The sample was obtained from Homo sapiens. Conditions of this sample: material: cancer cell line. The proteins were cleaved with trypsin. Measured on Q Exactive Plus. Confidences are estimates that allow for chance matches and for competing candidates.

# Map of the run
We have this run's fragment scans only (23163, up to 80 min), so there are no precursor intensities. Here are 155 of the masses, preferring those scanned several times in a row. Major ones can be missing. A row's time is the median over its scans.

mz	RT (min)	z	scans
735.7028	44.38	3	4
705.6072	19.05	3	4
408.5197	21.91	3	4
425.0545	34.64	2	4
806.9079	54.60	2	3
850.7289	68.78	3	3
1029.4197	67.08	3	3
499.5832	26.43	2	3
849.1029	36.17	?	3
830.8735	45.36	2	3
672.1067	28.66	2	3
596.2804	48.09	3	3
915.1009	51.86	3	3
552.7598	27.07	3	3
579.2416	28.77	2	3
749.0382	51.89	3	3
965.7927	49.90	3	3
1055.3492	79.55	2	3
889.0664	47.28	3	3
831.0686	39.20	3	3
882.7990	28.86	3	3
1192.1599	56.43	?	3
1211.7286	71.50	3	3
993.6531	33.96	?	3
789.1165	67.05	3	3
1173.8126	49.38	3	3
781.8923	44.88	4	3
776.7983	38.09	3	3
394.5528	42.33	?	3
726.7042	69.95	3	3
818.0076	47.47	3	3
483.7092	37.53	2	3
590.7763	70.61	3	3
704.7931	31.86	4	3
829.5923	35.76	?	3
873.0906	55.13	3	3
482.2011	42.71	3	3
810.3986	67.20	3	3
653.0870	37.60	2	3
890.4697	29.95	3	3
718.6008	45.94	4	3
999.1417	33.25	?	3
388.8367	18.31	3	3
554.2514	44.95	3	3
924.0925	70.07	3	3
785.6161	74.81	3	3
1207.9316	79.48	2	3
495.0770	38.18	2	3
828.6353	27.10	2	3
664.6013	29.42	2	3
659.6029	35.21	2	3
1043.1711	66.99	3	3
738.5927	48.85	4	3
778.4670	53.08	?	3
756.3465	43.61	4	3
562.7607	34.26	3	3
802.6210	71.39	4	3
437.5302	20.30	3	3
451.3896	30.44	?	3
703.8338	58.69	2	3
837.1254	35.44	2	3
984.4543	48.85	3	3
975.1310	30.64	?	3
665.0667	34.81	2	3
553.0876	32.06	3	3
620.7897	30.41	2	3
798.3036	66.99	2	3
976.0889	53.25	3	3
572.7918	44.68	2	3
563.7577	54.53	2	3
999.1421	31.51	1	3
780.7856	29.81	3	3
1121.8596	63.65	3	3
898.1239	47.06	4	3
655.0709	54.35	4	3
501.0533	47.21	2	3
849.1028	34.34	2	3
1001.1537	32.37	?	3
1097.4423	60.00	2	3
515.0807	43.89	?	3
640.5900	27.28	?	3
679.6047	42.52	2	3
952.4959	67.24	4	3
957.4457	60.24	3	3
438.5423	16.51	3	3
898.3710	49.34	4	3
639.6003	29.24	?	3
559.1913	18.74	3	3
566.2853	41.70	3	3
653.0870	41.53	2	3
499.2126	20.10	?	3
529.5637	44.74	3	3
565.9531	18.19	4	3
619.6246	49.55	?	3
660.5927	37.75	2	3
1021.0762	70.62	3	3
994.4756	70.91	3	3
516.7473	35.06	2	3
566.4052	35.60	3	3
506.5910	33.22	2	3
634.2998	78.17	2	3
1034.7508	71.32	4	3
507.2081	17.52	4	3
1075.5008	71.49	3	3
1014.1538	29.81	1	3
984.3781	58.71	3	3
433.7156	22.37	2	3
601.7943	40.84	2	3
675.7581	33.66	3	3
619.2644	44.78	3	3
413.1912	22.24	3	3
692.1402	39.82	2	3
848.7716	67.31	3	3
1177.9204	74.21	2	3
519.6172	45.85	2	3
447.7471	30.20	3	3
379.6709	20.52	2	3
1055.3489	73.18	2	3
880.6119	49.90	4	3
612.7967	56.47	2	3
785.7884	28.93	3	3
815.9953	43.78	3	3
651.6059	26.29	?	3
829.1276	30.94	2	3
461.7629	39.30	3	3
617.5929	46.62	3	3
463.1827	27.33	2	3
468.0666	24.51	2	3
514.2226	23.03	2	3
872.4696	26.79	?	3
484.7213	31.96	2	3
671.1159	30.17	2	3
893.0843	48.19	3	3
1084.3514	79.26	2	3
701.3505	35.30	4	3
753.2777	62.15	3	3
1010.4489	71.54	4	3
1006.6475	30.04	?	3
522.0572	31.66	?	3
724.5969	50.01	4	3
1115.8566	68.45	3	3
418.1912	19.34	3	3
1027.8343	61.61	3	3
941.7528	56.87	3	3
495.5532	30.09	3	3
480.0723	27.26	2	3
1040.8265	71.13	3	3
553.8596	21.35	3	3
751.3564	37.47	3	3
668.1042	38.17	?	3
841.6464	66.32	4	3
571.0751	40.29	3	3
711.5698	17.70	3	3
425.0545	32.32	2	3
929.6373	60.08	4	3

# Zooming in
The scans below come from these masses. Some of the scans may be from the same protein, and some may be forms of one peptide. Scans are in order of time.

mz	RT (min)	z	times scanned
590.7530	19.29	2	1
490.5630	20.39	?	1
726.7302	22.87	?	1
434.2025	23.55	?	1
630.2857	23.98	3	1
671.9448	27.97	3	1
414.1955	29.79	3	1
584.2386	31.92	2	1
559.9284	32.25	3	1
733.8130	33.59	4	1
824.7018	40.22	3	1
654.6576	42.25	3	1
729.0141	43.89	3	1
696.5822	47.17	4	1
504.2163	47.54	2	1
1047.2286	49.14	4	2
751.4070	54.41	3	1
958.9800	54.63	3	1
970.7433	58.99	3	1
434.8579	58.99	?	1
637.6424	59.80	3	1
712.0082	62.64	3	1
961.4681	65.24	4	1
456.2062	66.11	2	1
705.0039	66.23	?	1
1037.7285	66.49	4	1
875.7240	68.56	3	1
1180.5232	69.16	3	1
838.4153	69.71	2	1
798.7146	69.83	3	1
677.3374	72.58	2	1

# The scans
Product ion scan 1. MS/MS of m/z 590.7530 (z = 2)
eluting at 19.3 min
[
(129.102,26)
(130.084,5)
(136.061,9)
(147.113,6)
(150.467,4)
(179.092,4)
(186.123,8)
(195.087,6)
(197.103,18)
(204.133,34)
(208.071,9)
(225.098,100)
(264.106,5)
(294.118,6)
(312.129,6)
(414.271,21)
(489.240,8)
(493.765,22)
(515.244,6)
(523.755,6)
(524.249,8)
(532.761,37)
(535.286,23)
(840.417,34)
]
Peptide call: SHSSNSS[Phospho]PIGK 60%; else SHSS[Phospho]NSSPIGK 15%; else SHSSNS[Phospho]SPIGK 15%
Source protein: Telomere-associated protein RIF1 (RIF1, Q5UIP0)
Matched peaks, taking the likeliest candidate:
  129.102 y1-H2O
  130.084 y1-NH3
  147.113 y1
  186.123 y2-H2O
  197.103 a2
  204.133 y2
  225.098 b2
  294.118 b3-H2O
  312.129 b3
  414.271 y4

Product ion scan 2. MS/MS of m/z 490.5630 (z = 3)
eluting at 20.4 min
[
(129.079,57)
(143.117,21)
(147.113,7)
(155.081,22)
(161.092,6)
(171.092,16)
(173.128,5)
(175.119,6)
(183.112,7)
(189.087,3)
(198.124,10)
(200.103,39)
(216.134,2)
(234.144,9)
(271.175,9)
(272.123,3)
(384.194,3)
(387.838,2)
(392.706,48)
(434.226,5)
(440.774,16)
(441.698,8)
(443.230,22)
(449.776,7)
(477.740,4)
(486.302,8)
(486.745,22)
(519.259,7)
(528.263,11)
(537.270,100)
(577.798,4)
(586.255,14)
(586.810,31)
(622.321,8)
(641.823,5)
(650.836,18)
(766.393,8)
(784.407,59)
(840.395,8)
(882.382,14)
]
Peptide call: AGAVTSTPNRNS[Phospho]SK 85%; else AGAVTSTPNRNSS[Phospho]K 15%
Source protein: Protein phosphatase 1H (PPM1H, Q9ULR3)
Matched peaks, taking the likeliest candidate:
  147.113 y1
  161.092 internal-TS-CO
  189.087 internal-TS
  200.103 b3
  216.134 y2-H2O
  234.144 y2
  392.706 y7-H3PO4(2+)
  441.698 y7(2+)
  443.230 y8-H3PO4(2+)
  486.745 y9-H3PO4(2+)
  537.270 y10-H3PO4(2+)
  586.255 y10(2+)
  586.810 y11-H3PO4(2+)
  622.321 y12-H3PO4(2+)
  650.836 y13-H3PO4(2+)
  784.407 y7-H3PO4
  882.382 y7

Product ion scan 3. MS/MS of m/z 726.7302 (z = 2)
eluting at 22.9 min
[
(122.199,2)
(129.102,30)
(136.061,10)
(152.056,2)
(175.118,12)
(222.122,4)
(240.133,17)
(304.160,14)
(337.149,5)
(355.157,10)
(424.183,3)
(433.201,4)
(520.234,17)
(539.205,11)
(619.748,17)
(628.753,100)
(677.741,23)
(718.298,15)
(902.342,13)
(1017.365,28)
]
Peptide call: [Gln->pyro-Glu]-QKDS[Phospho]DS[Phospho]ESEER 95%; else [Gln->pyro-Glu]-QKDS[Phospho]DSES[Phospho]EER 5%
Source protein: Protein IWS1 homolog (IWS1, Q96ST2)
Matched peaks, taking the likeliest candidate:
  175.118 y1
  222.122 b2-H2O
  240.133 b2
  304.160 y2
  337.149 b3-H2O
  355.157 b3
  424.183 b4-H3PO4
  433.201 y3
  520.234 y4
  539.205 b5-H3PO4
  677.741 p-H3PO4(2+)
  718.298 y6-H3PO4

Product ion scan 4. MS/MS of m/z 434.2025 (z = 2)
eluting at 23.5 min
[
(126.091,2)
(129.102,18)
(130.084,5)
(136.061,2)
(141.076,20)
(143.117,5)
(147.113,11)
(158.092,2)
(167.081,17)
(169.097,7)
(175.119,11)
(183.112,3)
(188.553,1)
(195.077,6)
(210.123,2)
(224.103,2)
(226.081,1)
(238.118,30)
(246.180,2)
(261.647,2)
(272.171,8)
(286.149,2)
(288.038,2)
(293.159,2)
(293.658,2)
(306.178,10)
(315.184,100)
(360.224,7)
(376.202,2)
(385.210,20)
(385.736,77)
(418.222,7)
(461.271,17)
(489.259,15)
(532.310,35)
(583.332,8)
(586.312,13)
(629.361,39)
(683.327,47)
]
Peptide call: S[Phospho]APATGGVK 99%
Source protein: Histone H3.1 (H3C1, P68431) (or a close relative)
Matched peaks:
  129.102 y1-H2O
  130.084 y1-NH3
  147.113 y1
  169.097 internal-AP
  238.118 b3-H3PO4
  246.180 y2
  306.178 y7-H2O(2+)
  315.184 y7(2+)
  360.224 y4
  385.210 p-H3PO4(2+)
  461.271 y5
  532.310 y6
  629.361 y7

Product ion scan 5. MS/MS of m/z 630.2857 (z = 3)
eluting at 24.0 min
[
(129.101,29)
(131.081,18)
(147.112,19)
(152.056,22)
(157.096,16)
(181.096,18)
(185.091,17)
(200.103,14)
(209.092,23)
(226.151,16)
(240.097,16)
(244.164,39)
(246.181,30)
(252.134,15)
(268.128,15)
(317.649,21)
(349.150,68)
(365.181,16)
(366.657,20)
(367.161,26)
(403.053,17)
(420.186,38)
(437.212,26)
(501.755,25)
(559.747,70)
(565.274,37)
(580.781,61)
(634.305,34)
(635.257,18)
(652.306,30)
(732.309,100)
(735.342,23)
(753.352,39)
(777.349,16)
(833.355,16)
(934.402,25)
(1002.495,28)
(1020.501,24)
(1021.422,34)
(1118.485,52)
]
Peptide call: QPASAQSTPSTTPHSS[Phospho]PK 85%; else QPASAQSTPSTTPHS[Phospho]SPK 15%
Source protein: Putative monooxygenase p33MONOX (KIAA1191, Q96A73)
Matched peaks, taking the likeliest candidate:
  129.101 y1-H2O
  147.112 y1
  157.096 y3-H3PO4(2+)
  185.091 internal-PS
  200.103 internal-AQ
  209.092 b2-NH3
  244.164 y2
  366.657 y6(2+)
  367.161 b4-NH3
  437.212 b5-H2O
  559.747 y10(2+)
  565.274 b6-H2O
  635.257 y5
  652.306 b7-H2O
  732.309 y6
  753.352 b8-H2O
  833.355 y7
  934.402 y8
  1020.501 y10-H3PO4
  1118.485 y10

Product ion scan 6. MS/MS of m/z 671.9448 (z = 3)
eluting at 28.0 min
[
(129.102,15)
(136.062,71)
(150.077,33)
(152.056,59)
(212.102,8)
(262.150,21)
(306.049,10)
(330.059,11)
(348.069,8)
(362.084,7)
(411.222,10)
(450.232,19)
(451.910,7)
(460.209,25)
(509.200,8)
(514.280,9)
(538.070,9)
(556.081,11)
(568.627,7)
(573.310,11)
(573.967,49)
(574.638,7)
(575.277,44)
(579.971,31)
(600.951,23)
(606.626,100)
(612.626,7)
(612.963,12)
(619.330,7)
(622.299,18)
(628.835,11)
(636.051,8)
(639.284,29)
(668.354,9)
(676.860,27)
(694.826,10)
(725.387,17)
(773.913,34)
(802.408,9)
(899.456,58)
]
Peptide call: S[Phospho]RS[Phospho]NS[Phospho]KSKPNLPSESR 35%; else S[Phospho]RSNS[Phospho]KS[Phospho]KPNLPSESR 25%; else S[Phospho]RS[Phospho]NSKS[Phospho]KPNLPSESR 20%; else SRS[Phospho]NS[Phospho]KS[Phospho]KPNLPSESR 10%
Source protein: Serine/arginine-rich splicing factor 4 (SRSF4, Q08170)
Matched peaks, taking the likeliest candidate:
  262.150 y2
  450.232 y8(2+)
  509.200 b8-H3PO4(2+)
  514.280 y9(2+)
  575.277 y5
  639.284 p-H3PO4(3+)
  802.408 y7
  899.456 y8

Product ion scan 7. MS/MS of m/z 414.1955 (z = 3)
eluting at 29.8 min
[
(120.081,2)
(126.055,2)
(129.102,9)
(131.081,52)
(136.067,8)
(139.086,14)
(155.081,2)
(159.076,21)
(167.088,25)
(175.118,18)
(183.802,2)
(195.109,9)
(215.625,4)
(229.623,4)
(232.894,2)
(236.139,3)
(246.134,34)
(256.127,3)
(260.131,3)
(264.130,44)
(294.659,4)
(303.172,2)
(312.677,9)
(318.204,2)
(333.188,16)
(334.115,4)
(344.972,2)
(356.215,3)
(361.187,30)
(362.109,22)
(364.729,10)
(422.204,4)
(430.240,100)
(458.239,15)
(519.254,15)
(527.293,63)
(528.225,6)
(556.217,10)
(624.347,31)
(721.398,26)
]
Peptide call: SAPPS[Phospho]PPPPGTR 98%
Source protein: G-protein-signaling modulator 3 (GPSM3, Q9Y4H4)
Matched peaks:
  131.081 a2
  155.081 internal-PG
  159.076 b2
  175.118 y1
  215.625 y4(2+)
  256.127 b3
  312.677 y6(2+)
  333.188 y3
  362.109 internal-PPS[Phospho]
  422.204 b5-H3PO4
  430.240 y4
  519.254 b6-H3PO4
  527.293 y5
  556.217 internal-PPS[Phospho]PP
  624.347 y6
  721.398 y7

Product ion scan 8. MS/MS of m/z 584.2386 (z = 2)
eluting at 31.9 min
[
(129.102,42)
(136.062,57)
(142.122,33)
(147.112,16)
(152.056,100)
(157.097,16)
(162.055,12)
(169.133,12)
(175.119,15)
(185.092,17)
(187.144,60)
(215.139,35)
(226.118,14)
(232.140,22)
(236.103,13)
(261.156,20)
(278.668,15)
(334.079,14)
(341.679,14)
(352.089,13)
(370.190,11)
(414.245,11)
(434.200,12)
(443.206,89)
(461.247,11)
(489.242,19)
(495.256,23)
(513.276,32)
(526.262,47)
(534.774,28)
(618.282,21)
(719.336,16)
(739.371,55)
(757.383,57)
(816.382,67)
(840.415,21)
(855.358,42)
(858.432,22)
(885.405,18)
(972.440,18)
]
Peptide call: LTGS[Phospho]TSS[Phospho]LNK 30%; else LTGS[Phospho]TS[Phospho]SLNK 25%; else LTGS[Phospho]T[Phospho]SSLNK 20%; else LTGST[Phospho]SS[Phospho]LNK 5%
Source protein: Isoform 2 of Exocyst complex component 1 (EXOC1, Q9NV70-2) (or a close relative), if the peptide is right
Matched peaks, taking the likeliest candidate:
  129.102 y1-H2O
  147.112 y1
  187.144 a2
  215.139 b2
  261.156 y2
  855.358 y8-H3PO4

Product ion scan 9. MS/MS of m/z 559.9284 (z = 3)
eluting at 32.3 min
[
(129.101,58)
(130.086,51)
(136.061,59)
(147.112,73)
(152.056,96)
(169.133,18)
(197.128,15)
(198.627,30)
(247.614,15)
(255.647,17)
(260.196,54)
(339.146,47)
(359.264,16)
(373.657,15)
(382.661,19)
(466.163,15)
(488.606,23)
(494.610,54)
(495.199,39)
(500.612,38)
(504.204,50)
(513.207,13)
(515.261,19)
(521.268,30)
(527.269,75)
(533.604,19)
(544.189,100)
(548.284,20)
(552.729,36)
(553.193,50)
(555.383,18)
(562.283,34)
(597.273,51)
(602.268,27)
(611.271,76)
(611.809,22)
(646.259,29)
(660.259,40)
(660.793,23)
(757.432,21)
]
Peptide call: RRT[Phospho]NS[Phospho]SSSSPVVLK 85%; else RRT[Phospho]NSS[Phospho]SSSPVVLK 5%
Source protein: BRCA2-interacting transcriptional repressor EMSY (EMSY, Q7Z589)
Matched peaks, taking the likeliest candidate:
  129.101 y1-H2O
  130.086 y1-NH3
  147.112 y1
  169.133 internal-PV-CO
  197.128 internal-PV
  198.627 b3-H3PO4(2+)
  247.614 b3(2+)
  255.647 b4-H3PO4(2+)
  260.196 y2
  339.146 b5-H3PO4(2+)
  359.264 y3
  382.661 b6-H3PO4(2+)
  466.163 b7-H2O(2+)
  513.207 b9-H3PO4(2+)
  527.269 p-H3PO4(3+)
  553.193 b9-H2O(2+)
  555.383 y5
  611.271 b11-H3PO4(2+)
  660.259 b11(2+)

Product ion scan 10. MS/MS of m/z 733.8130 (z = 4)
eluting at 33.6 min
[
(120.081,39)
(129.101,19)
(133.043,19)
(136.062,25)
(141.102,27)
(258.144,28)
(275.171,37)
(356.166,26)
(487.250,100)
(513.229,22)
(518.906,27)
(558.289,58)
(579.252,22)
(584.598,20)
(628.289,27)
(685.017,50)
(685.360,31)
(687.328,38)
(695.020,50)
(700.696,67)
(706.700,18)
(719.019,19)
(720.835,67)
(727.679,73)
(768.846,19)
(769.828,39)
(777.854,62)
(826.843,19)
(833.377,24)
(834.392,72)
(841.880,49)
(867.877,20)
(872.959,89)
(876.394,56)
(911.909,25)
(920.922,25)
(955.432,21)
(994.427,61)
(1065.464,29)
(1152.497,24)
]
Peptide call: S[Phospho]VEDVRPHHTDANNQSAC[Carbamidomethyl]FEAPDQK 75%; else SVEDVRPHHT[Phospho]DANNQSAC[Carbamidomethyl]FEAPDQK 10%
Source protein: Protein PRRC2C (PRRC2C, Q9Y520)
Matched peaks, taking the likeliest candidate:
  120.081 immonium F
  129.101 y1-H2O
  133.043 immonium C(cam)
  258.144 y2-NH3
  275.171 y2
  487.250 y4
  558.289 y5
  628.289 b11-H3PO4(2+)
  687.328 y6
  720.835 b13-H3PO4(2+)
  769.828 b13(2+)
  777.854 b14-H3PO4(2+)
  826.843 b14(2+)
  834.392 y7
  841.880 b15-H3PO4(2+)
  920.922 b17-H3PO4(2+)
  994.427 y8
  1065.464 y9
  1152.497 y10

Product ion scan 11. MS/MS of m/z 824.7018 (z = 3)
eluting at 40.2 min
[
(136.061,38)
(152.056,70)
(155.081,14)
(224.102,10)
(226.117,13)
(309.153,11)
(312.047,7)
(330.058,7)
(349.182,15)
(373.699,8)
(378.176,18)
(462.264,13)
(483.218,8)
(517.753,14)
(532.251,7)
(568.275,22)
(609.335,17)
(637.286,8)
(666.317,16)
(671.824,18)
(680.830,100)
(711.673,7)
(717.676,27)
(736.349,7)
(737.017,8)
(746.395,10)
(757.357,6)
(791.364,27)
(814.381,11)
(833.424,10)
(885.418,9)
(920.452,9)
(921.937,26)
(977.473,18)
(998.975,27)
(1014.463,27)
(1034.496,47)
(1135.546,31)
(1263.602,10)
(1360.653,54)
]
Peptide call: S[Phospho]PGPGPGPGAGAEPGATGGSSHFISSR 99%
Source protein: ATPase family AAA domain-containing protein 2B (ATAD2B, Q9ULI0)
Matched peaks:
  155.081 internal-PG
  224.102 b3-H3PO4
  226.117 internal-PGA
  309.153 internal-PGPG
  349.182 y3
  373.699 y6(2+)
  378.176 b5-H3PO4
  462.264 y4
  483.218 internal-PGAGAE
  517.753 y10(2+)
  532.251 b7-H3PO4
  568.275 y11(2+)
  609.335 y5
  671.824 y14-H2O(2+)
  680.830 y14(2+)
  717.676 y24(3+)
  736.349 y15-H2O(2+)
  746.395 y6
  757.357 b10-H3PO4
  814.381 b11-H3PO4
  833.424 y7
  885.418 b12-H3PO4
  920.452 y8
  921.937 y20(2+)
  977.473 y9
  998.975 y22(2+)
  1014.463 b13-H3PO4
  1034.496 y10
  1135.546 y11
  1263.602 y13
  1360.653 y14

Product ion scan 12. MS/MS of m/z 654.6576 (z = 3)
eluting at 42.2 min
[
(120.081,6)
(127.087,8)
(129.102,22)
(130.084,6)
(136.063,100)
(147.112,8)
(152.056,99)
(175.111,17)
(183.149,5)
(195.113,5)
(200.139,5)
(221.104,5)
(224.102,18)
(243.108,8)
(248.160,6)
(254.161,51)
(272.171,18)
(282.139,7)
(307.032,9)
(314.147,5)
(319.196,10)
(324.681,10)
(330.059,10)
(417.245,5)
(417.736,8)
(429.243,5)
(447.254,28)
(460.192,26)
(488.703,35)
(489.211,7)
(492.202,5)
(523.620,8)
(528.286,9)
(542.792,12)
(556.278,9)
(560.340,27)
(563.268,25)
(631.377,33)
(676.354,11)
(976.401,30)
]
Peptide call: RPHGDIY[Phospho]GINQALGATAK 99%
Source protein: Diacylglycerol kinase alpha (DGKA, P23743)
Matched peaks:
  129.102 y1-H2O
  130.084 y1-NH3
  147.112 y1
  200.139 y2-H2O
  243.108 internal-NQ
  254.161 b2
  282.139 b5(2+)
  314.147 internal-NQA
  319.196 y3
  429.243 y5-H2O
  447.254 y5
  460.192 b7(2+)
  488.703 b8(2+)
  560.340 y6
  563.268 b5
  631.377 y7
  676.354 b6
  976.401 b8

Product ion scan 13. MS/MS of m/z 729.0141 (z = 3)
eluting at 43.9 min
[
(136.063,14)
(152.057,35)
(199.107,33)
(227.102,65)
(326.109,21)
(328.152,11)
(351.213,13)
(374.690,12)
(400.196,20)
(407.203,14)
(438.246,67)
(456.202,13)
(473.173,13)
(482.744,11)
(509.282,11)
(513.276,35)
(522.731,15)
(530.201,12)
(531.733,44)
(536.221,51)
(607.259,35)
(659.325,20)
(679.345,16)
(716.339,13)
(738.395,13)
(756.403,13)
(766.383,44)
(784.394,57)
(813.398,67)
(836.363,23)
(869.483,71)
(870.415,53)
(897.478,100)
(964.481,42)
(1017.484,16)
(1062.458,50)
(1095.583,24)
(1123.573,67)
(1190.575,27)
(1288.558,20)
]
Peptide call: RQDLPSSLPEPETQAPPRS[Phospho] 90%
Source protein: Protein phosphatase 1F (PPM1F, P49593)
Matched peaks:
  199.107 internal-PE-CO
  227.102 internal-PE
  328.152 internal-PET
  351.213 internal-PPR
  400.196 b3
  438.246 y4-H3PO4
  482.744 y9-H3PO4(2+)
  509.282 y5-H3PO4
  513.276 b4
  522.731 y9-H2O(2+)
  531.733 y9(2+)
  536.221 y4
  607.259 y5
  679.345 b6-H2O
  738.395 y7-H3PO4
  756.403 a7
  766.383 b7-H2O
  784.394 b7
  836.363 y7
  869.483 a8
  897.478 b8
  964.481 y9-H3PO4
  1062.458 y9
  1095.583 a10
  1123.573 b10
  1190.575 y11-H3PO4
  1288.558 y11

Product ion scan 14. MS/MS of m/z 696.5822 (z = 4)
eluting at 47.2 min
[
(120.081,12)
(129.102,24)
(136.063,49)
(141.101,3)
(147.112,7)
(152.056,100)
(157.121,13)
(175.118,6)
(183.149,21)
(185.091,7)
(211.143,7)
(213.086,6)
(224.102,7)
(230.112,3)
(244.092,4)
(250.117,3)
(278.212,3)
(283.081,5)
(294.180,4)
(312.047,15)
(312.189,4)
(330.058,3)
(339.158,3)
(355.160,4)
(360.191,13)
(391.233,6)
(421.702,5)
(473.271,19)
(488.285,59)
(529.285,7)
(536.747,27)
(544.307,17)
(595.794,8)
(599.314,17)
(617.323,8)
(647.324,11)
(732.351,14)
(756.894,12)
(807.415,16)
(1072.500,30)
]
Peptide call: SPTS[Phospho]PSHLTHFKPLTPDQDEPPFK 60%; else SPT[Phospho]SPSHLTHFKPLTPDQDEPPFK 10%; else SPTSPS[Phospho]HLTHFKPLTPDQDEPPFK 5%; else SPTSPSHLTHFKPLT[Phospho]PDQDEPPFK 5%
Source protein: 1-phosphatidylinositol 3-phosphate 5-kinase (PIKFYVE, Q9Y2I7), if the peptide is right
Matched peaks, taking the likeliest candidate:
  120.081 immonium F
  129.102 y1-H2O
  147.112 y1
  185.091 b2
  294.180 y2
  312.189 internal-PLT
  355.160 b4-H3PO4
  391.233 y3
  421.702 y7-H2O(2+)
  488.285 y4
  536.747 y9(2+)
  617.323 y5
  732.351 y6
  756.894 b14-H3PO4(2+)
  807.415 b15-H3PO4(2+)
  1072.500 y9

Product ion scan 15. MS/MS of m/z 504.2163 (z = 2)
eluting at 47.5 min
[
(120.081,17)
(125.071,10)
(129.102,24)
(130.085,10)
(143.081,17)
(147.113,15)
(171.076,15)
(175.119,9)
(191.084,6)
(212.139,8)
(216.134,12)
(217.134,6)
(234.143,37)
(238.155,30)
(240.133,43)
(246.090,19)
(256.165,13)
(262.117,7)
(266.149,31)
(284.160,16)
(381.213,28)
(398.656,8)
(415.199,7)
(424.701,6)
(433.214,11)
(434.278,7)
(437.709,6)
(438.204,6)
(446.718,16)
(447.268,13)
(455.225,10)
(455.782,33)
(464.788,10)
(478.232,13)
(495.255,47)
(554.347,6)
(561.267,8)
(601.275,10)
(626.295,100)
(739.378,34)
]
Peptide call: S[Phospho]TLMNFSK 65%; else ST[Phospho]LMNFSK 30%
Source protein: Stonin-2 (STON2, Q8WXE9)
Matched peaks, taking the likeliest candidate:
  120.081 immonium F
  129.102 y1-H2O
  130.085 y1-NH3
  147.113 y1
  171.076 b2-H3PO4
  216.134 y2-H2O
  234.143 y2
  246.090 internal-MN
  262.117 internal-NF
  284.160 b3-H3PO4
  381.213 y3
  415.199 b4-H3PO4
  455.225 p-H3PO4(2+)
  478.232 y4-NH3
  495.255 y4
  626.295 y5
  739.378 y6

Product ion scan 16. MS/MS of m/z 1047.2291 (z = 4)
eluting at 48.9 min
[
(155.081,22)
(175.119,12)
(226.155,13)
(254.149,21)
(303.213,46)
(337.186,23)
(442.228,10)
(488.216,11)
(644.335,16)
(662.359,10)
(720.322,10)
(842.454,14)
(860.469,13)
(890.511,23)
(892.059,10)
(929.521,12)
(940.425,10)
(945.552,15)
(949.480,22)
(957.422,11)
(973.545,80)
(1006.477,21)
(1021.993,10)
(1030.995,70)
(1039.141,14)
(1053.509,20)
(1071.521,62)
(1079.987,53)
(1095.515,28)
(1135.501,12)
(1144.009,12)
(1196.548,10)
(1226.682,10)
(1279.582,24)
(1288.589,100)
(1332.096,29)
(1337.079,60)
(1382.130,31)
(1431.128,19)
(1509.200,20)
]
Peptide call: not identified

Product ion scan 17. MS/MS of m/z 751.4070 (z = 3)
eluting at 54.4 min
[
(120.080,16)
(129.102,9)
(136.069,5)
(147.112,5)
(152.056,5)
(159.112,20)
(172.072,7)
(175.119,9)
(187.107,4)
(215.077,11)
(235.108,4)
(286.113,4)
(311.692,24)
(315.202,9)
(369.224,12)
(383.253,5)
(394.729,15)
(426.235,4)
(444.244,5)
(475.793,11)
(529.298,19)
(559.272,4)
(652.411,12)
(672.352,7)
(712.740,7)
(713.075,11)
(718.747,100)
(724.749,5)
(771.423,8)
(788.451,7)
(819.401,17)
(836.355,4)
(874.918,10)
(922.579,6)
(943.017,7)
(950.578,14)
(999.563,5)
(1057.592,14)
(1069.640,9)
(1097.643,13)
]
Peptide call: RLPATLLNAFPTAPS[Phospho]PRPPR 99%
Source protein: N-alpha-acetyltransferase 80 (NAA80, Q93015)
Matched peaks:
  120.080 immonium F
  175.119 y1
  311.692 y5(2+)
  369.224 y3
  383.253 b7(2+)
  394.729 y7-H3PO4(2+)
  475.793 b9(2+)
  529.298 y10-H3PO4(2+)
  652.411 b6
  718.747 p-H3PO4(3+)
  788.451 y7-H3PO4
  922.579 a9
  943.017 y18-H3PO4(2+)
  950.578 b9
  999.563 y19-H3PO4(2+)
  1057.592 y10-H3PO4
  1097.643 b10

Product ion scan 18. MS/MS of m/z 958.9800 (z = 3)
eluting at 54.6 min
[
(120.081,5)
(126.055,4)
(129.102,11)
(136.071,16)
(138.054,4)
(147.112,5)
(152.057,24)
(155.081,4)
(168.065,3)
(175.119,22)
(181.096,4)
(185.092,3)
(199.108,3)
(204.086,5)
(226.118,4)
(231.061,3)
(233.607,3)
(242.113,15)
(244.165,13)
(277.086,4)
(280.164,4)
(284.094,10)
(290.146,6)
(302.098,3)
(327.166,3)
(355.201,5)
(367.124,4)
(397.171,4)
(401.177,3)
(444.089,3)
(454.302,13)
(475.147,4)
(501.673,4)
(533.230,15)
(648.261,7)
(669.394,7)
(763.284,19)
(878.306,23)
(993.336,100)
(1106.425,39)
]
Peptide call: M[Oxidation]ES[Phospho]EGGADDS[Phospho]AEEGDLLDDDDNEDR 90%
Source protein: Heterogeneous nuclear ribonucleoproteins C1/C2 (HNRNPC, P07910)
Matched peaks:
  175.119 y1
  231.061 internal-DD
  277.086 b2
  290.146 y2
  302.098 internal-ADD
  401.177 y3-H2O
  444.089 b3
  475.147 b4-H3PO4
  533.230 y4
  648.261 y5
  763.284 y6
  878.306 y7
  993.336 y8
  1106.425 y9

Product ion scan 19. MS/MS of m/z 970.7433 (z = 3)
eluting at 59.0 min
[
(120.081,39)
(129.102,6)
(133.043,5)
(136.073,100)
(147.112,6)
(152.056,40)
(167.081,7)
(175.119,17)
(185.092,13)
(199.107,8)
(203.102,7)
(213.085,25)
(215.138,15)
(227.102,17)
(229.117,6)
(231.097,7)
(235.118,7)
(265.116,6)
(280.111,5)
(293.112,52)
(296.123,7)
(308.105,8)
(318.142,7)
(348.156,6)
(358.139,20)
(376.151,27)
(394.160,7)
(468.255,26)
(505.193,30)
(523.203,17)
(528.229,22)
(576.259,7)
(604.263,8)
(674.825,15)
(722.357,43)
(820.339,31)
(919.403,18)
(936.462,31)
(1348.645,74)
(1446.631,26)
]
Peptide call: ETYEVEASTFC[Carbamidomethyl]FPESVDVGGAS[Phospho]PHSK 90%
Source protein: Cerebral cavernous malformations 2 protein (CCM2, Q9BSQ5)
Matched peaks:
  120.081 immonium F
  129.102 y1-H2O
  133.043 immonium C(cam)
  136.073 immonium Y
  147.112 y1
  199.107 internal-PE-CO
  203.102 a2
  213.085 b2-H2O
  227.102 internal-PE
  229.117 internal-EV
  231.097 b2
  235.118 internal-PH
  265.116 internal-TY
  280.111 internal-FC[Carbamidomethyl]-CO
  293.112 internal-YE
  308.105 internal-FC[Carbamidomethyl]
  376.151 b3-H2O
  394.160 b3
  468.255 y4
  505.193 b4-H2O
  523.203 b4
  528.229 internal-PESVD
  604.263 b5-H2O
  674.825 y14-H3PO4(2+)
  722.357 y8-H3PO4
  820.339 y8
  919.403 y9
  1348.645 y14-H3PO4
  1446.631 y14

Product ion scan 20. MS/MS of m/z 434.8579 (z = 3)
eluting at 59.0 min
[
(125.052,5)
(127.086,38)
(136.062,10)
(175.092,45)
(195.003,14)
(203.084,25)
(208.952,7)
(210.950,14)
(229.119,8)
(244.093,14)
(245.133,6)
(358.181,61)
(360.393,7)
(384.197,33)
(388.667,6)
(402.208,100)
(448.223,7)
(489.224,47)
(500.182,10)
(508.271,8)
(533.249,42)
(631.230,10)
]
Peptide call: AMLDQLMGTS[Phospho]R 65%; else AMLDQLMGT[Phospho]SR 25%
Source protein: Putative RNA-binding protein Luc7-like 2 (LUC7L2, Q9Y383)
Matched peaks, taking the likeliest candidate:
  175.092 a2
  203.084 b2
  229.119 internal-LD
  244.093 internal-DQ
  245.133 internal-ML
  402.208 y4-H3PO4
  500.182 y4
  533.249 y5-H3PO4
  631.230 y5

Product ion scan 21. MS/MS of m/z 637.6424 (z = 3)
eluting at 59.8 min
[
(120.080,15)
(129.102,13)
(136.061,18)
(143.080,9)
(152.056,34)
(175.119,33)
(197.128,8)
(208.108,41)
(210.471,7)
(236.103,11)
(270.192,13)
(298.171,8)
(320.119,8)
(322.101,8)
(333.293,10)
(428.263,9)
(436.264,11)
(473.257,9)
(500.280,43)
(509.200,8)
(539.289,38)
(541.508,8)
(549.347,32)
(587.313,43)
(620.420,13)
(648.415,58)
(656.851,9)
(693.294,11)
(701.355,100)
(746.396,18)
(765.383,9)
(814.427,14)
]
Peptide call: RIPS[Phospho]IVSS[Phospho]PLNSPLDR 85%; else RIPS[Phospho]IVS[Phospho]SPLNSPLDR 15%
Source protein: Nuclear pore complex protein Nup153 (NUP153, P49790)
Matched peaks, taking the likeliest candidate:
  175.119 y1
  270.192 b2
  436.264 b4-H3PO4
  500.280 y4
  549.347 b5-H3PO4
  587.313 y5
  648.415 b6-H3PO4
  701.355 y6
  746.396 b6

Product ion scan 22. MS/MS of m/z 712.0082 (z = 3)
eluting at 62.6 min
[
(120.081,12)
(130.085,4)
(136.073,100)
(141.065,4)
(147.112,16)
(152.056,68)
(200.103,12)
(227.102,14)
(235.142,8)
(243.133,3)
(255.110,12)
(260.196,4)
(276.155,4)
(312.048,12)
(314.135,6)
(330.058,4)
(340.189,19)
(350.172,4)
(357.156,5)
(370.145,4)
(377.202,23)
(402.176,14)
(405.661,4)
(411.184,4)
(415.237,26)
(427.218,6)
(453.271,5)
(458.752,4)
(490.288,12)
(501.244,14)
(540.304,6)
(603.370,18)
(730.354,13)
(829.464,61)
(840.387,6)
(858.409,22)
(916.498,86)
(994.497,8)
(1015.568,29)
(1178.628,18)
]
Peptide call: ANS[Phospho]FVGTAQYVSPELLTEK 90%; else ANSFVGT[Phospho]AQYVSPELLTEK 5%
Source protein: 3-phosphoinositide-dependent protein kinase 1 (PDPK1, O15530) (or a close relative)
Matched peaks, taking the likeliest candidate:
  120.081 immonium F
  130.085 y1-NH3
  136.073 immonium Y
  147.112 y1
  200.103 internal-AQ
  227.102 internal-PE
  243.133 internal-EL
  255.110 b3-H3PO4
  276.155 y2
  314.135 internal-SPE
  340.189 internal-PEL
  350.172 internal-YVS
  377.202 y3
  402.176 b4-H3PO4
  415.237 y7(2+)
  427.218 internal-SPEL
  453.271 internal-PELL
  458.752 y8(2+)
  490.288 y4
  501.244 b5-H3PO4
  603.370 y5
  730.354 b8-H3PO4
  829.464 y7
  858.409 b9-H3PO4
  916.498 y8
  1015.568 y9
  1178.628 y10

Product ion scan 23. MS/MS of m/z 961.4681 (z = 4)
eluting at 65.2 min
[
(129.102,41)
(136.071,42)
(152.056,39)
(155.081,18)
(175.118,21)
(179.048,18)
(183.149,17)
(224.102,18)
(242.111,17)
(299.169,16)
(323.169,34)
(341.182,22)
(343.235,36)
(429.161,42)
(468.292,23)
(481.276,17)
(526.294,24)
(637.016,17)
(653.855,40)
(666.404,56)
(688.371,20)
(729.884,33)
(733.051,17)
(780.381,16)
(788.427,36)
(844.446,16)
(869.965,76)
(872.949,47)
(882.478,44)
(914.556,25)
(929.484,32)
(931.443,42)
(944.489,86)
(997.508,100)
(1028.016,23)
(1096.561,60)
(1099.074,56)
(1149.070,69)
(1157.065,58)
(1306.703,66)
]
Peptide call: GIQNIDPESDPYVT[Phospho]PGSVLGGTATSPIVDTDHQLLR 20%; else GIQNIDPESDPYVTPGSVLGGTATS[Phospho]PIVDTDHQLLR 10%; else GIQNIDPESDPYVTPGS[Phospho]VLGGTATSPIVDTDHQLLR 10%; else GIQNIDPESDPY[Phospho]VTPGSVLGGTATSPIVDTDHQLLR 10%
Source protein: Trinucleotide repeat-containing gene 6B protein (TNRC6B, Q9UPQ9), if the peptide is right
Matched peaks, taking the likeliest candidate:
  175.118 y1
  224.102 internal-PGS-H2O
  242.111 internal-PGS
  299.169 b3
  341.182 internal-PGSV
  429.161 internal-DPES
  526.294 b5
  653.855 y11(2+)
  666.404 y5
  688.371 y12-H2O(2+)
  882.478 y7
  997.508 y8
  1096.561 y9
  1306.703 y11

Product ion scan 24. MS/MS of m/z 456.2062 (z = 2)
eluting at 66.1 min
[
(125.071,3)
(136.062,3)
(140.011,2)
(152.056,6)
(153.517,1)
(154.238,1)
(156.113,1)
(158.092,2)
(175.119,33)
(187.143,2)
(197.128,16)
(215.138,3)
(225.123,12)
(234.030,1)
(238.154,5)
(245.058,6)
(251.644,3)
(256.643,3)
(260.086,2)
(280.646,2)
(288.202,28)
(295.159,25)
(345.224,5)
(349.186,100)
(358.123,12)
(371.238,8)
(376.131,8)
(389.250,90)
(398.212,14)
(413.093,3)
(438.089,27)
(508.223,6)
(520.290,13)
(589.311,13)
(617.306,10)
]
Peptide call: [Gln->pyro-Glu]-QLS[Phospho]MTLR 99%
Source protein: Cyclin-dependent kinase 16 (CDK16, Q00536)
Matched peaks:
  158.092 y1-NH3
  175.119 y1
  187.143 internal-TL-CO
  197.128 a2
  215.138 internal-TL
  225.123 b2
  251.644 y4-H2O(2+)
  288.202 y2
  295.159 y5-H3PO4(2+)
  371.238 y3-H2O
  389.250 y3
  520.290 y4
  589.311 y5-H3PO4

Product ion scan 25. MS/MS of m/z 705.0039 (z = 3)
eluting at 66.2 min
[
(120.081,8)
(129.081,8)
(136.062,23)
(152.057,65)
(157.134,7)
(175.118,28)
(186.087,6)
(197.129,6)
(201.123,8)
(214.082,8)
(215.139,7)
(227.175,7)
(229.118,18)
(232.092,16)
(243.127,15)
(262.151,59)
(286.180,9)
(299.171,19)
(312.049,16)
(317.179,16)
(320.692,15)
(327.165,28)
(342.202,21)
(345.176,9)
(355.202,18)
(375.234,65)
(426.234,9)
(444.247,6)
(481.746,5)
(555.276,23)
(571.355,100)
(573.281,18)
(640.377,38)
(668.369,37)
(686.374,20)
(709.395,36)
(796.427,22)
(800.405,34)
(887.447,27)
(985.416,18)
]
Peptide call: SGSIVELIAGGGSSC[Carbamidomethyl]S[Phospho]PVLSR 99%
Source protein: Huntingtin (HTT, P42858)
Matched peaks:
  175.118 y1
  186.087 internal-AGG
  197.129 internal-PV
  201.123 internal-SI
  214.082 b3-H2O
  227.175 internal-LI
  229.118 internal-VE
  232.092 b3
  262.151 y2
  286.180 y5(2+)
  299.171 internal-IAGG
  317.179 a4
  320.692 y6-H3PO4(2+)
  327.165 b4-H2O
  342.202 internal-IVE
  345.176 b4
  375.234 y3
  426.234 b5-H2O
  444.247 b5
  555.276 b6-H2O
  571.355 y5
  573.281 b6
  640.377 y6-H3PO4
  686.374 b7
  800.405 y7-H3PO4
  985.416 y8

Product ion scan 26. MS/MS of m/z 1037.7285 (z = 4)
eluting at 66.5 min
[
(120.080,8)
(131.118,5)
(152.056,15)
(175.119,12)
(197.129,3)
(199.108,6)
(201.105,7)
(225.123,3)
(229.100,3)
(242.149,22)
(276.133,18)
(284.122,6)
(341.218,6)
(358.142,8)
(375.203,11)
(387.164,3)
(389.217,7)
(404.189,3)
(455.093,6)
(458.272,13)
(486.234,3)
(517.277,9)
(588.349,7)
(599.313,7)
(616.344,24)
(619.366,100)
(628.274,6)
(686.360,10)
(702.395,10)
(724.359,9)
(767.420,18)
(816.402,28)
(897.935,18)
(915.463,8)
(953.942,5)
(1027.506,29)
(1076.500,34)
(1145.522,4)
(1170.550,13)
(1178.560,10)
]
Peptide call: LQFQVPEGLC[Carbamidomethyl]ASS[Phospho]PTLTSPMEYPSPVNSLHT[Phospho]PPLHR 40%; else LQFQVPEGLC[Carbamidomethyl]ASSPTLTS[Phospho]PMEYPSPVNSLHT[Phospho]PPLHR 20%; else LQFQVPEGLC[Carbamidomethyl]AS[Phospho]SPTLTSPMEYPSPVNSLHT[Phospho]PPLHR 10%; else LQFQVPEGLC[Carbamidomethyl]ASS[Phospho]PTLTSPMEYPSPVNS[Phospho]LHTPPLHR 5%
Source protein: Protein-tyrosine kinase 2-beta (PTK2B, Q14289), if the peptide is right
Matched peaks, taking the likeliest candidate:
  120.080 immonium F
  175.119 y1
  197.129 internal-VP
  199.108 internal-PT
  201.105 internal-PM-CO
  225.123 b2-NH3
  229.100 internal-PM
  242.149 b2
  276.133 internal-QF
  284.122 internal-PEG
  358.142 internal-PME
  375.203 internal-FQV
  389.217 b3
  404.189 internal-QFQ
  517.277 b4
  588.349 a5
  599.313 b5-NH3
  616.344 b5
  619.366 y5
  628.274 internal-PEGLC[Carbamidomethyl]A
  724.359 y12(2+)
  767.420 y14-H3PO4(2+)
  816.402 y14(2+)
  897.935 y15(2+)
  953.942 y16-NH3(2+)
  1027.506 y18-H3PO4(2+)
  1076.500 y18(2+)
  1170.550 y20(2+)

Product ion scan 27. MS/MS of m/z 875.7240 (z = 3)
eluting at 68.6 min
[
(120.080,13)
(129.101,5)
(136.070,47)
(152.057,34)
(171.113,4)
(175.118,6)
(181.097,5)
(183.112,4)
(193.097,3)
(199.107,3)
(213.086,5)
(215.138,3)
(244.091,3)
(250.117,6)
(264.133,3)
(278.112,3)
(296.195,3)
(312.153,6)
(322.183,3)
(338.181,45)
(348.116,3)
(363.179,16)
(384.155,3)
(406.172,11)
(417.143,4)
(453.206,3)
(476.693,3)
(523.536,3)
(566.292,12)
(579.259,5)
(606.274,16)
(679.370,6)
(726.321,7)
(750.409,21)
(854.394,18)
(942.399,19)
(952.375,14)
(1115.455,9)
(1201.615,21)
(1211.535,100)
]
Peptide call: APSPPTTY[Phospho]GYISVPTASEFTDMGR 40%; else APS[Phospho]PPTTYGYISVPTASEFTDMGR 30%; else APSPPTT[Phospho]YGYISVPTASEFTDMGR 5%; else APSPPT[Phospho]TYGYISVPTASEFTDMGR 5%
Source protein: Roundabout homolog 4 (ROBO4, Q8WZ75)
Matched peaks, taking the likeliest candidate:
  120.080 immonium F
  171.113 internal-PT-CO
  175.118 y1
  181.097 internal-PT-H2O
  199.107 internal-PT
  363.179 y3
  579.259 y5
  606.274 y11(2+)
  726.321 y6
  942.399 y8
  952.375 b9
  1115.455 b10
  1211.535 y11

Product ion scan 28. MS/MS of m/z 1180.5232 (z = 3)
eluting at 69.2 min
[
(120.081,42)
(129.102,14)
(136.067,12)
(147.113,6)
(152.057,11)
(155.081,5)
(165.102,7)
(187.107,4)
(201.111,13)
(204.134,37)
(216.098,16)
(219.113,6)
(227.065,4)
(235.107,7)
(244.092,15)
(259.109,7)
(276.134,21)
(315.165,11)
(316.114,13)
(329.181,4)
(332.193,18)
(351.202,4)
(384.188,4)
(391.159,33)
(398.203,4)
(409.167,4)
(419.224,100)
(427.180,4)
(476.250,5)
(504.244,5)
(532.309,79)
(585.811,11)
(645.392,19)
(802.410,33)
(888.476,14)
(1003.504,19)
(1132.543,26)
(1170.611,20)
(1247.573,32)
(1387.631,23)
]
Peptide call: FQDLSEGSSISQLSFAEDIS[Phospho]ADEDDQILSQGK 70%
Source protein: Ribosomal RNA processing protein 1 homolog B (RRP1B, Q14684), if the peptide is right
Matched peaks:
  120.081 immonium F
  129.102 y1-H2O
  147.113 y1
  187.107 y2-NH3
  201.111 y4-H2O(2+)
  204.134 y2
  216.098 internal-SQ
  219.113 internal-FA
  235.107 internal-SF
  244.092 internal-QD
  259.109 b2-NH3
  276.134 b2
  315.165 y3-NH3
  316.114 internal-AED
  329.181 internal-ISQ
  332.193 y3
  391.159 b3
  419.224 y4
  476.250 a4
  504.244 b4
  532.309 y5
  645.392 y6
  888.476 y8
  1003.504 y9
  1132.543 y10
  1247.573 y11
  1387.631 y13-H3PO4

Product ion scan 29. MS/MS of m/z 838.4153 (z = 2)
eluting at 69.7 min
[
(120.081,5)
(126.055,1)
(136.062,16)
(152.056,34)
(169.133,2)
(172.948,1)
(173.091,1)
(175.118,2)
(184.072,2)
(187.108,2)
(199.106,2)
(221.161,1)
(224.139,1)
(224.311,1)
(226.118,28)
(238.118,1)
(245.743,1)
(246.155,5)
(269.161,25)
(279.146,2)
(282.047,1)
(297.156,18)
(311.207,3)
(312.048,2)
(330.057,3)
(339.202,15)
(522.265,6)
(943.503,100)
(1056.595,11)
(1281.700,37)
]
Peptide call: NS[Phospho]LPQIPMLNLEAR 90%
Source protein: Protein-tyrosine kinase 2-beta (PTK2B, Q14289)
Matched peaks:
  175.118 y1
  184.072 b2-H3PO4
  226.118 internal-PQ
  246.155 y2
  282.047 b2
  297.156 b3-H3PO4
  339.202 internal-LPQ
  522.265 b5-H3PO4
  943.503 y8
  1056.595 y9
  1281.700 y11

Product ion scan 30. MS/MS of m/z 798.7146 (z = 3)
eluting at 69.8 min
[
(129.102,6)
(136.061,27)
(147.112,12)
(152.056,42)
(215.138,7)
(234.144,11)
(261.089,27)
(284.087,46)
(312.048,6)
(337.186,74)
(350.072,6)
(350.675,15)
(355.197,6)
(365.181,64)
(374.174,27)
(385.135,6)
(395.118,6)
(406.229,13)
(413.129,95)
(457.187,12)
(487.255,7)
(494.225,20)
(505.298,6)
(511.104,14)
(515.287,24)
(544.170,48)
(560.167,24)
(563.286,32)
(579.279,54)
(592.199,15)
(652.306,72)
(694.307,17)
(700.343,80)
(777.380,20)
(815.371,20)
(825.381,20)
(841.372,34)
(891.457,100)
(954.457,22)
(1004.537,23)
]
Peptide call: MELILSTSPAELT[Phospho]LDPAC[Carbamidomethyl]QPK 55%; else MELILSTS[Phospho]PAELTLDPAC[Carbamidomethyl]QPK 25%; else MELILS[Phospho]TSPAELTLDPAC[Carbamidomethyl]QPK 5%
Source protein: N-alpha-acetyltransferase 80 (NAA80, Q93015)
Matched peaks, taking the likeliest candidate:
  129.102 y1-H2O
  147.112 y1
  261.089 b2
  350.675 y6(2+)
  355.197 y3-NH3
  374.174 b3
  487.255 b4
  700.343 y6
  815.371 y7

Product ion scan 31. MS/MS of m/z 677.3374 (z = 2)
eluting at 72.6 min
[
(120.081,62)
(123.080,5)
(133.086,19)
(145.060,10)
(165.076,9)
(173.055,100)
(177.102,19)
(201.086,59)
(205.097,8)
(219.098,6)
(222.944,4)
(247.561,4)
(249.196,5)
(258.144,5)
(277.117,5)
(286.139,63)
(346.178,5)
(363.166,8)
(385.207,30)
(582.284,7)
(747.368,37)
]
Peptide call: [Carbamyl]-EIVTNFLAGFEA 40%
Source protein: ATP synthase F(1) complex subunit alpha, mitochondrial (ATP5F1A, P25705), if the peptide is right
Matched peaks:
  120.081 immonium F
  145.060 a1
  173.055 b1
  177.102 internal-GF-CO
  201.086 y2-H2O
  205.097 internal-GF
  219.098 y2
  258.144 a2
  277.117 internal-FE
  286.139 b2
  363.166 internal-TNF
  385.207 b3
  582.284 b5-H2O
  747.368 b6

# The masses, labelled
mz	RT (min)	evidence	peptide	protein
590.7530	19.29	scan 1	SHSSNSS[Phospho]PIGK (site uncertain)	RIF1
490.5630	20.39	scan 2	AGAVTSTPNRNS[Phospho]SK (site uncertain)	PPM1H
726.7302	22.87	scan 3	[Gln->pyro-Glu]-QKDS[Phospho]DS[Phospho]ESEER (site uncertain)	IWS1
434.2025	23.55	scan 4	S[Phospho]APATGGVK	H3C1 (or a close relative)
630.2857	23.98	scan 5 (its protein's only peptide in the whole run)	QPASAQSTPSTTPHSS[Phospho]PK (site uncertain)	KIAA1191 (rests on one peptide)
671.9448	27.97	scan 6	S[Phospho]RS[Phospho]NS[Phospho]KSKPNLPSESR (site uncertain)	SRSF4
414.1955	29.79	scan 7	SAPPS[Phospho]PPPPGTR	GPSM3
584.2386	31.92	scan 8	LTGS[Phospho]TSS[Phospho]LNK (only a guess)	EXOC1 (or a close relative), if the peptide is right
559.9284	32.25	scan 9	RRT[Phospho]NS[Phospho]SSSSPVVLK (site uncertain)	EMSY
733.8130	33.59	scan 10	S[Phospho]VEDVRPHHTDANNQSAC[Carbamidomethyl]FEAPDQK (site uncertain)	PRRC2C
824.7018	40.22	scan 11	S[Phospho]PGPGPGPGAGAEPGATGGSSHFISSR	ATAD2B
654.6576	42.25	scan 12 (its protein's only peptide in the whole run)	RPHGDIY[Phospho]GINQALGATAK	DGKA (rests on one peptide)
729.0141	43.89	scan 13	RQDLPSSLPEPETQAPPRS[Phospho]	PPM1F
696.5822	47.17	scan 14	SPTS[Phospho]PSHLTHFKPLTPDQDEPPFK (uncertain)	PIKFYVE, if the peptide is right
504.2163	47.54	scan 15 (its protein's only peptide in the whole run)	S[Phospho]TLMNFSK (site uncertain)	STON2 (rests on one peptide)
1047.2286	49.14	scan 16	unknown	-
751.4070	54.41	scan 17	RLPATLLNAFPTAPS[Phospho]PRPPR	NAA80
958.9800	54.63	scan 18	M[Oxidation]ES[Phospho]EGGADDS[Phospho]AEEGDLLDDDDNEDR	HNRNPC
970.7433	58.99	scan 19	ETYEVEASTFC[Carbamidomethyl]FPESVDVGGAS[Phospho]PHSK	CCM2
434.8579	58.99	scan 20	AMLDQLMGTS[Phospho]R (site uncertain)	LUC7L2
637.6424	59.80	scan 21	RIPS[Phospho]IVSS[Phospho]PLNSPLDR (site uncertain)	NUP153
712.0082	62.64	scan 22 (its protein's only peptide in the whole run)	ANS[Phospho]FVGTAQYVSPELLTEK (site uncertain)	PDPK1 (or a close relative) (rests on one peptide)
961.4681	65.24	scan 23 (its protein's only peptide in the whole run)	GIQNIDPESDPYVT[Phospho]PGSVLGGTATSPIVDTDHQLLR (only a guess)	TNRC6B, if the peptide is right (rests on one peptide)
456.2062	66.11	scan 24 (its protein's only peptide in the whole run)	[Gln->pyro-Glu]-QLS[Phospho]MTLR	CDK16 (rests on one peptide)
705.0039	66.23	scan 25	SGSIVELIAGGGSSC[Carbamidomethyl]S[Phospho]PVLSR	HTT
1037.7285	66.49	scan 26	LQFQVPEGLC[Carbamidomethyl]ASS[Phospho]PTLTSPMEYPSPVNSLHT[Phospho]PPLHR (only a guess)	PTK2B, if the peptide is right
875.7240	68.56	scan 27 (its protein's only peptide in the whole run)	APSPPTTY[Phospho]GYISVPTASEFTDMGR (site uncertain)	ROBO4 (rests on one peptide)
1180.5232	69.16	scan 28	FQDLSEGSSISQLSFAEDIS[Phospho]ADEDDQILSQGK (uncertain)	RRP1B, if the peptide is right
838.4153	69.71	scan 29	NS[Phospho]LPQIPMLNLEAR	PTK2B
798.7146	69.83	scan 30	MELILSTSPAELT[Phospho]LDPAC[Carbamidomethyl]QPK (site uncertain)	NAA80
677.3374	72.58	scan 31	[Carbamyl]-EIVTNFLAGFEA (only a guess)	ATP5F1A, if the peptide is right

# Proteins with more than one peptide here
- Scans 17 and 30: 2 peptides of N-alpha-acetyltransferase 80 (NAA80, Q93015). These scans cover residues 1-21 and 203-222 of its 286 residues.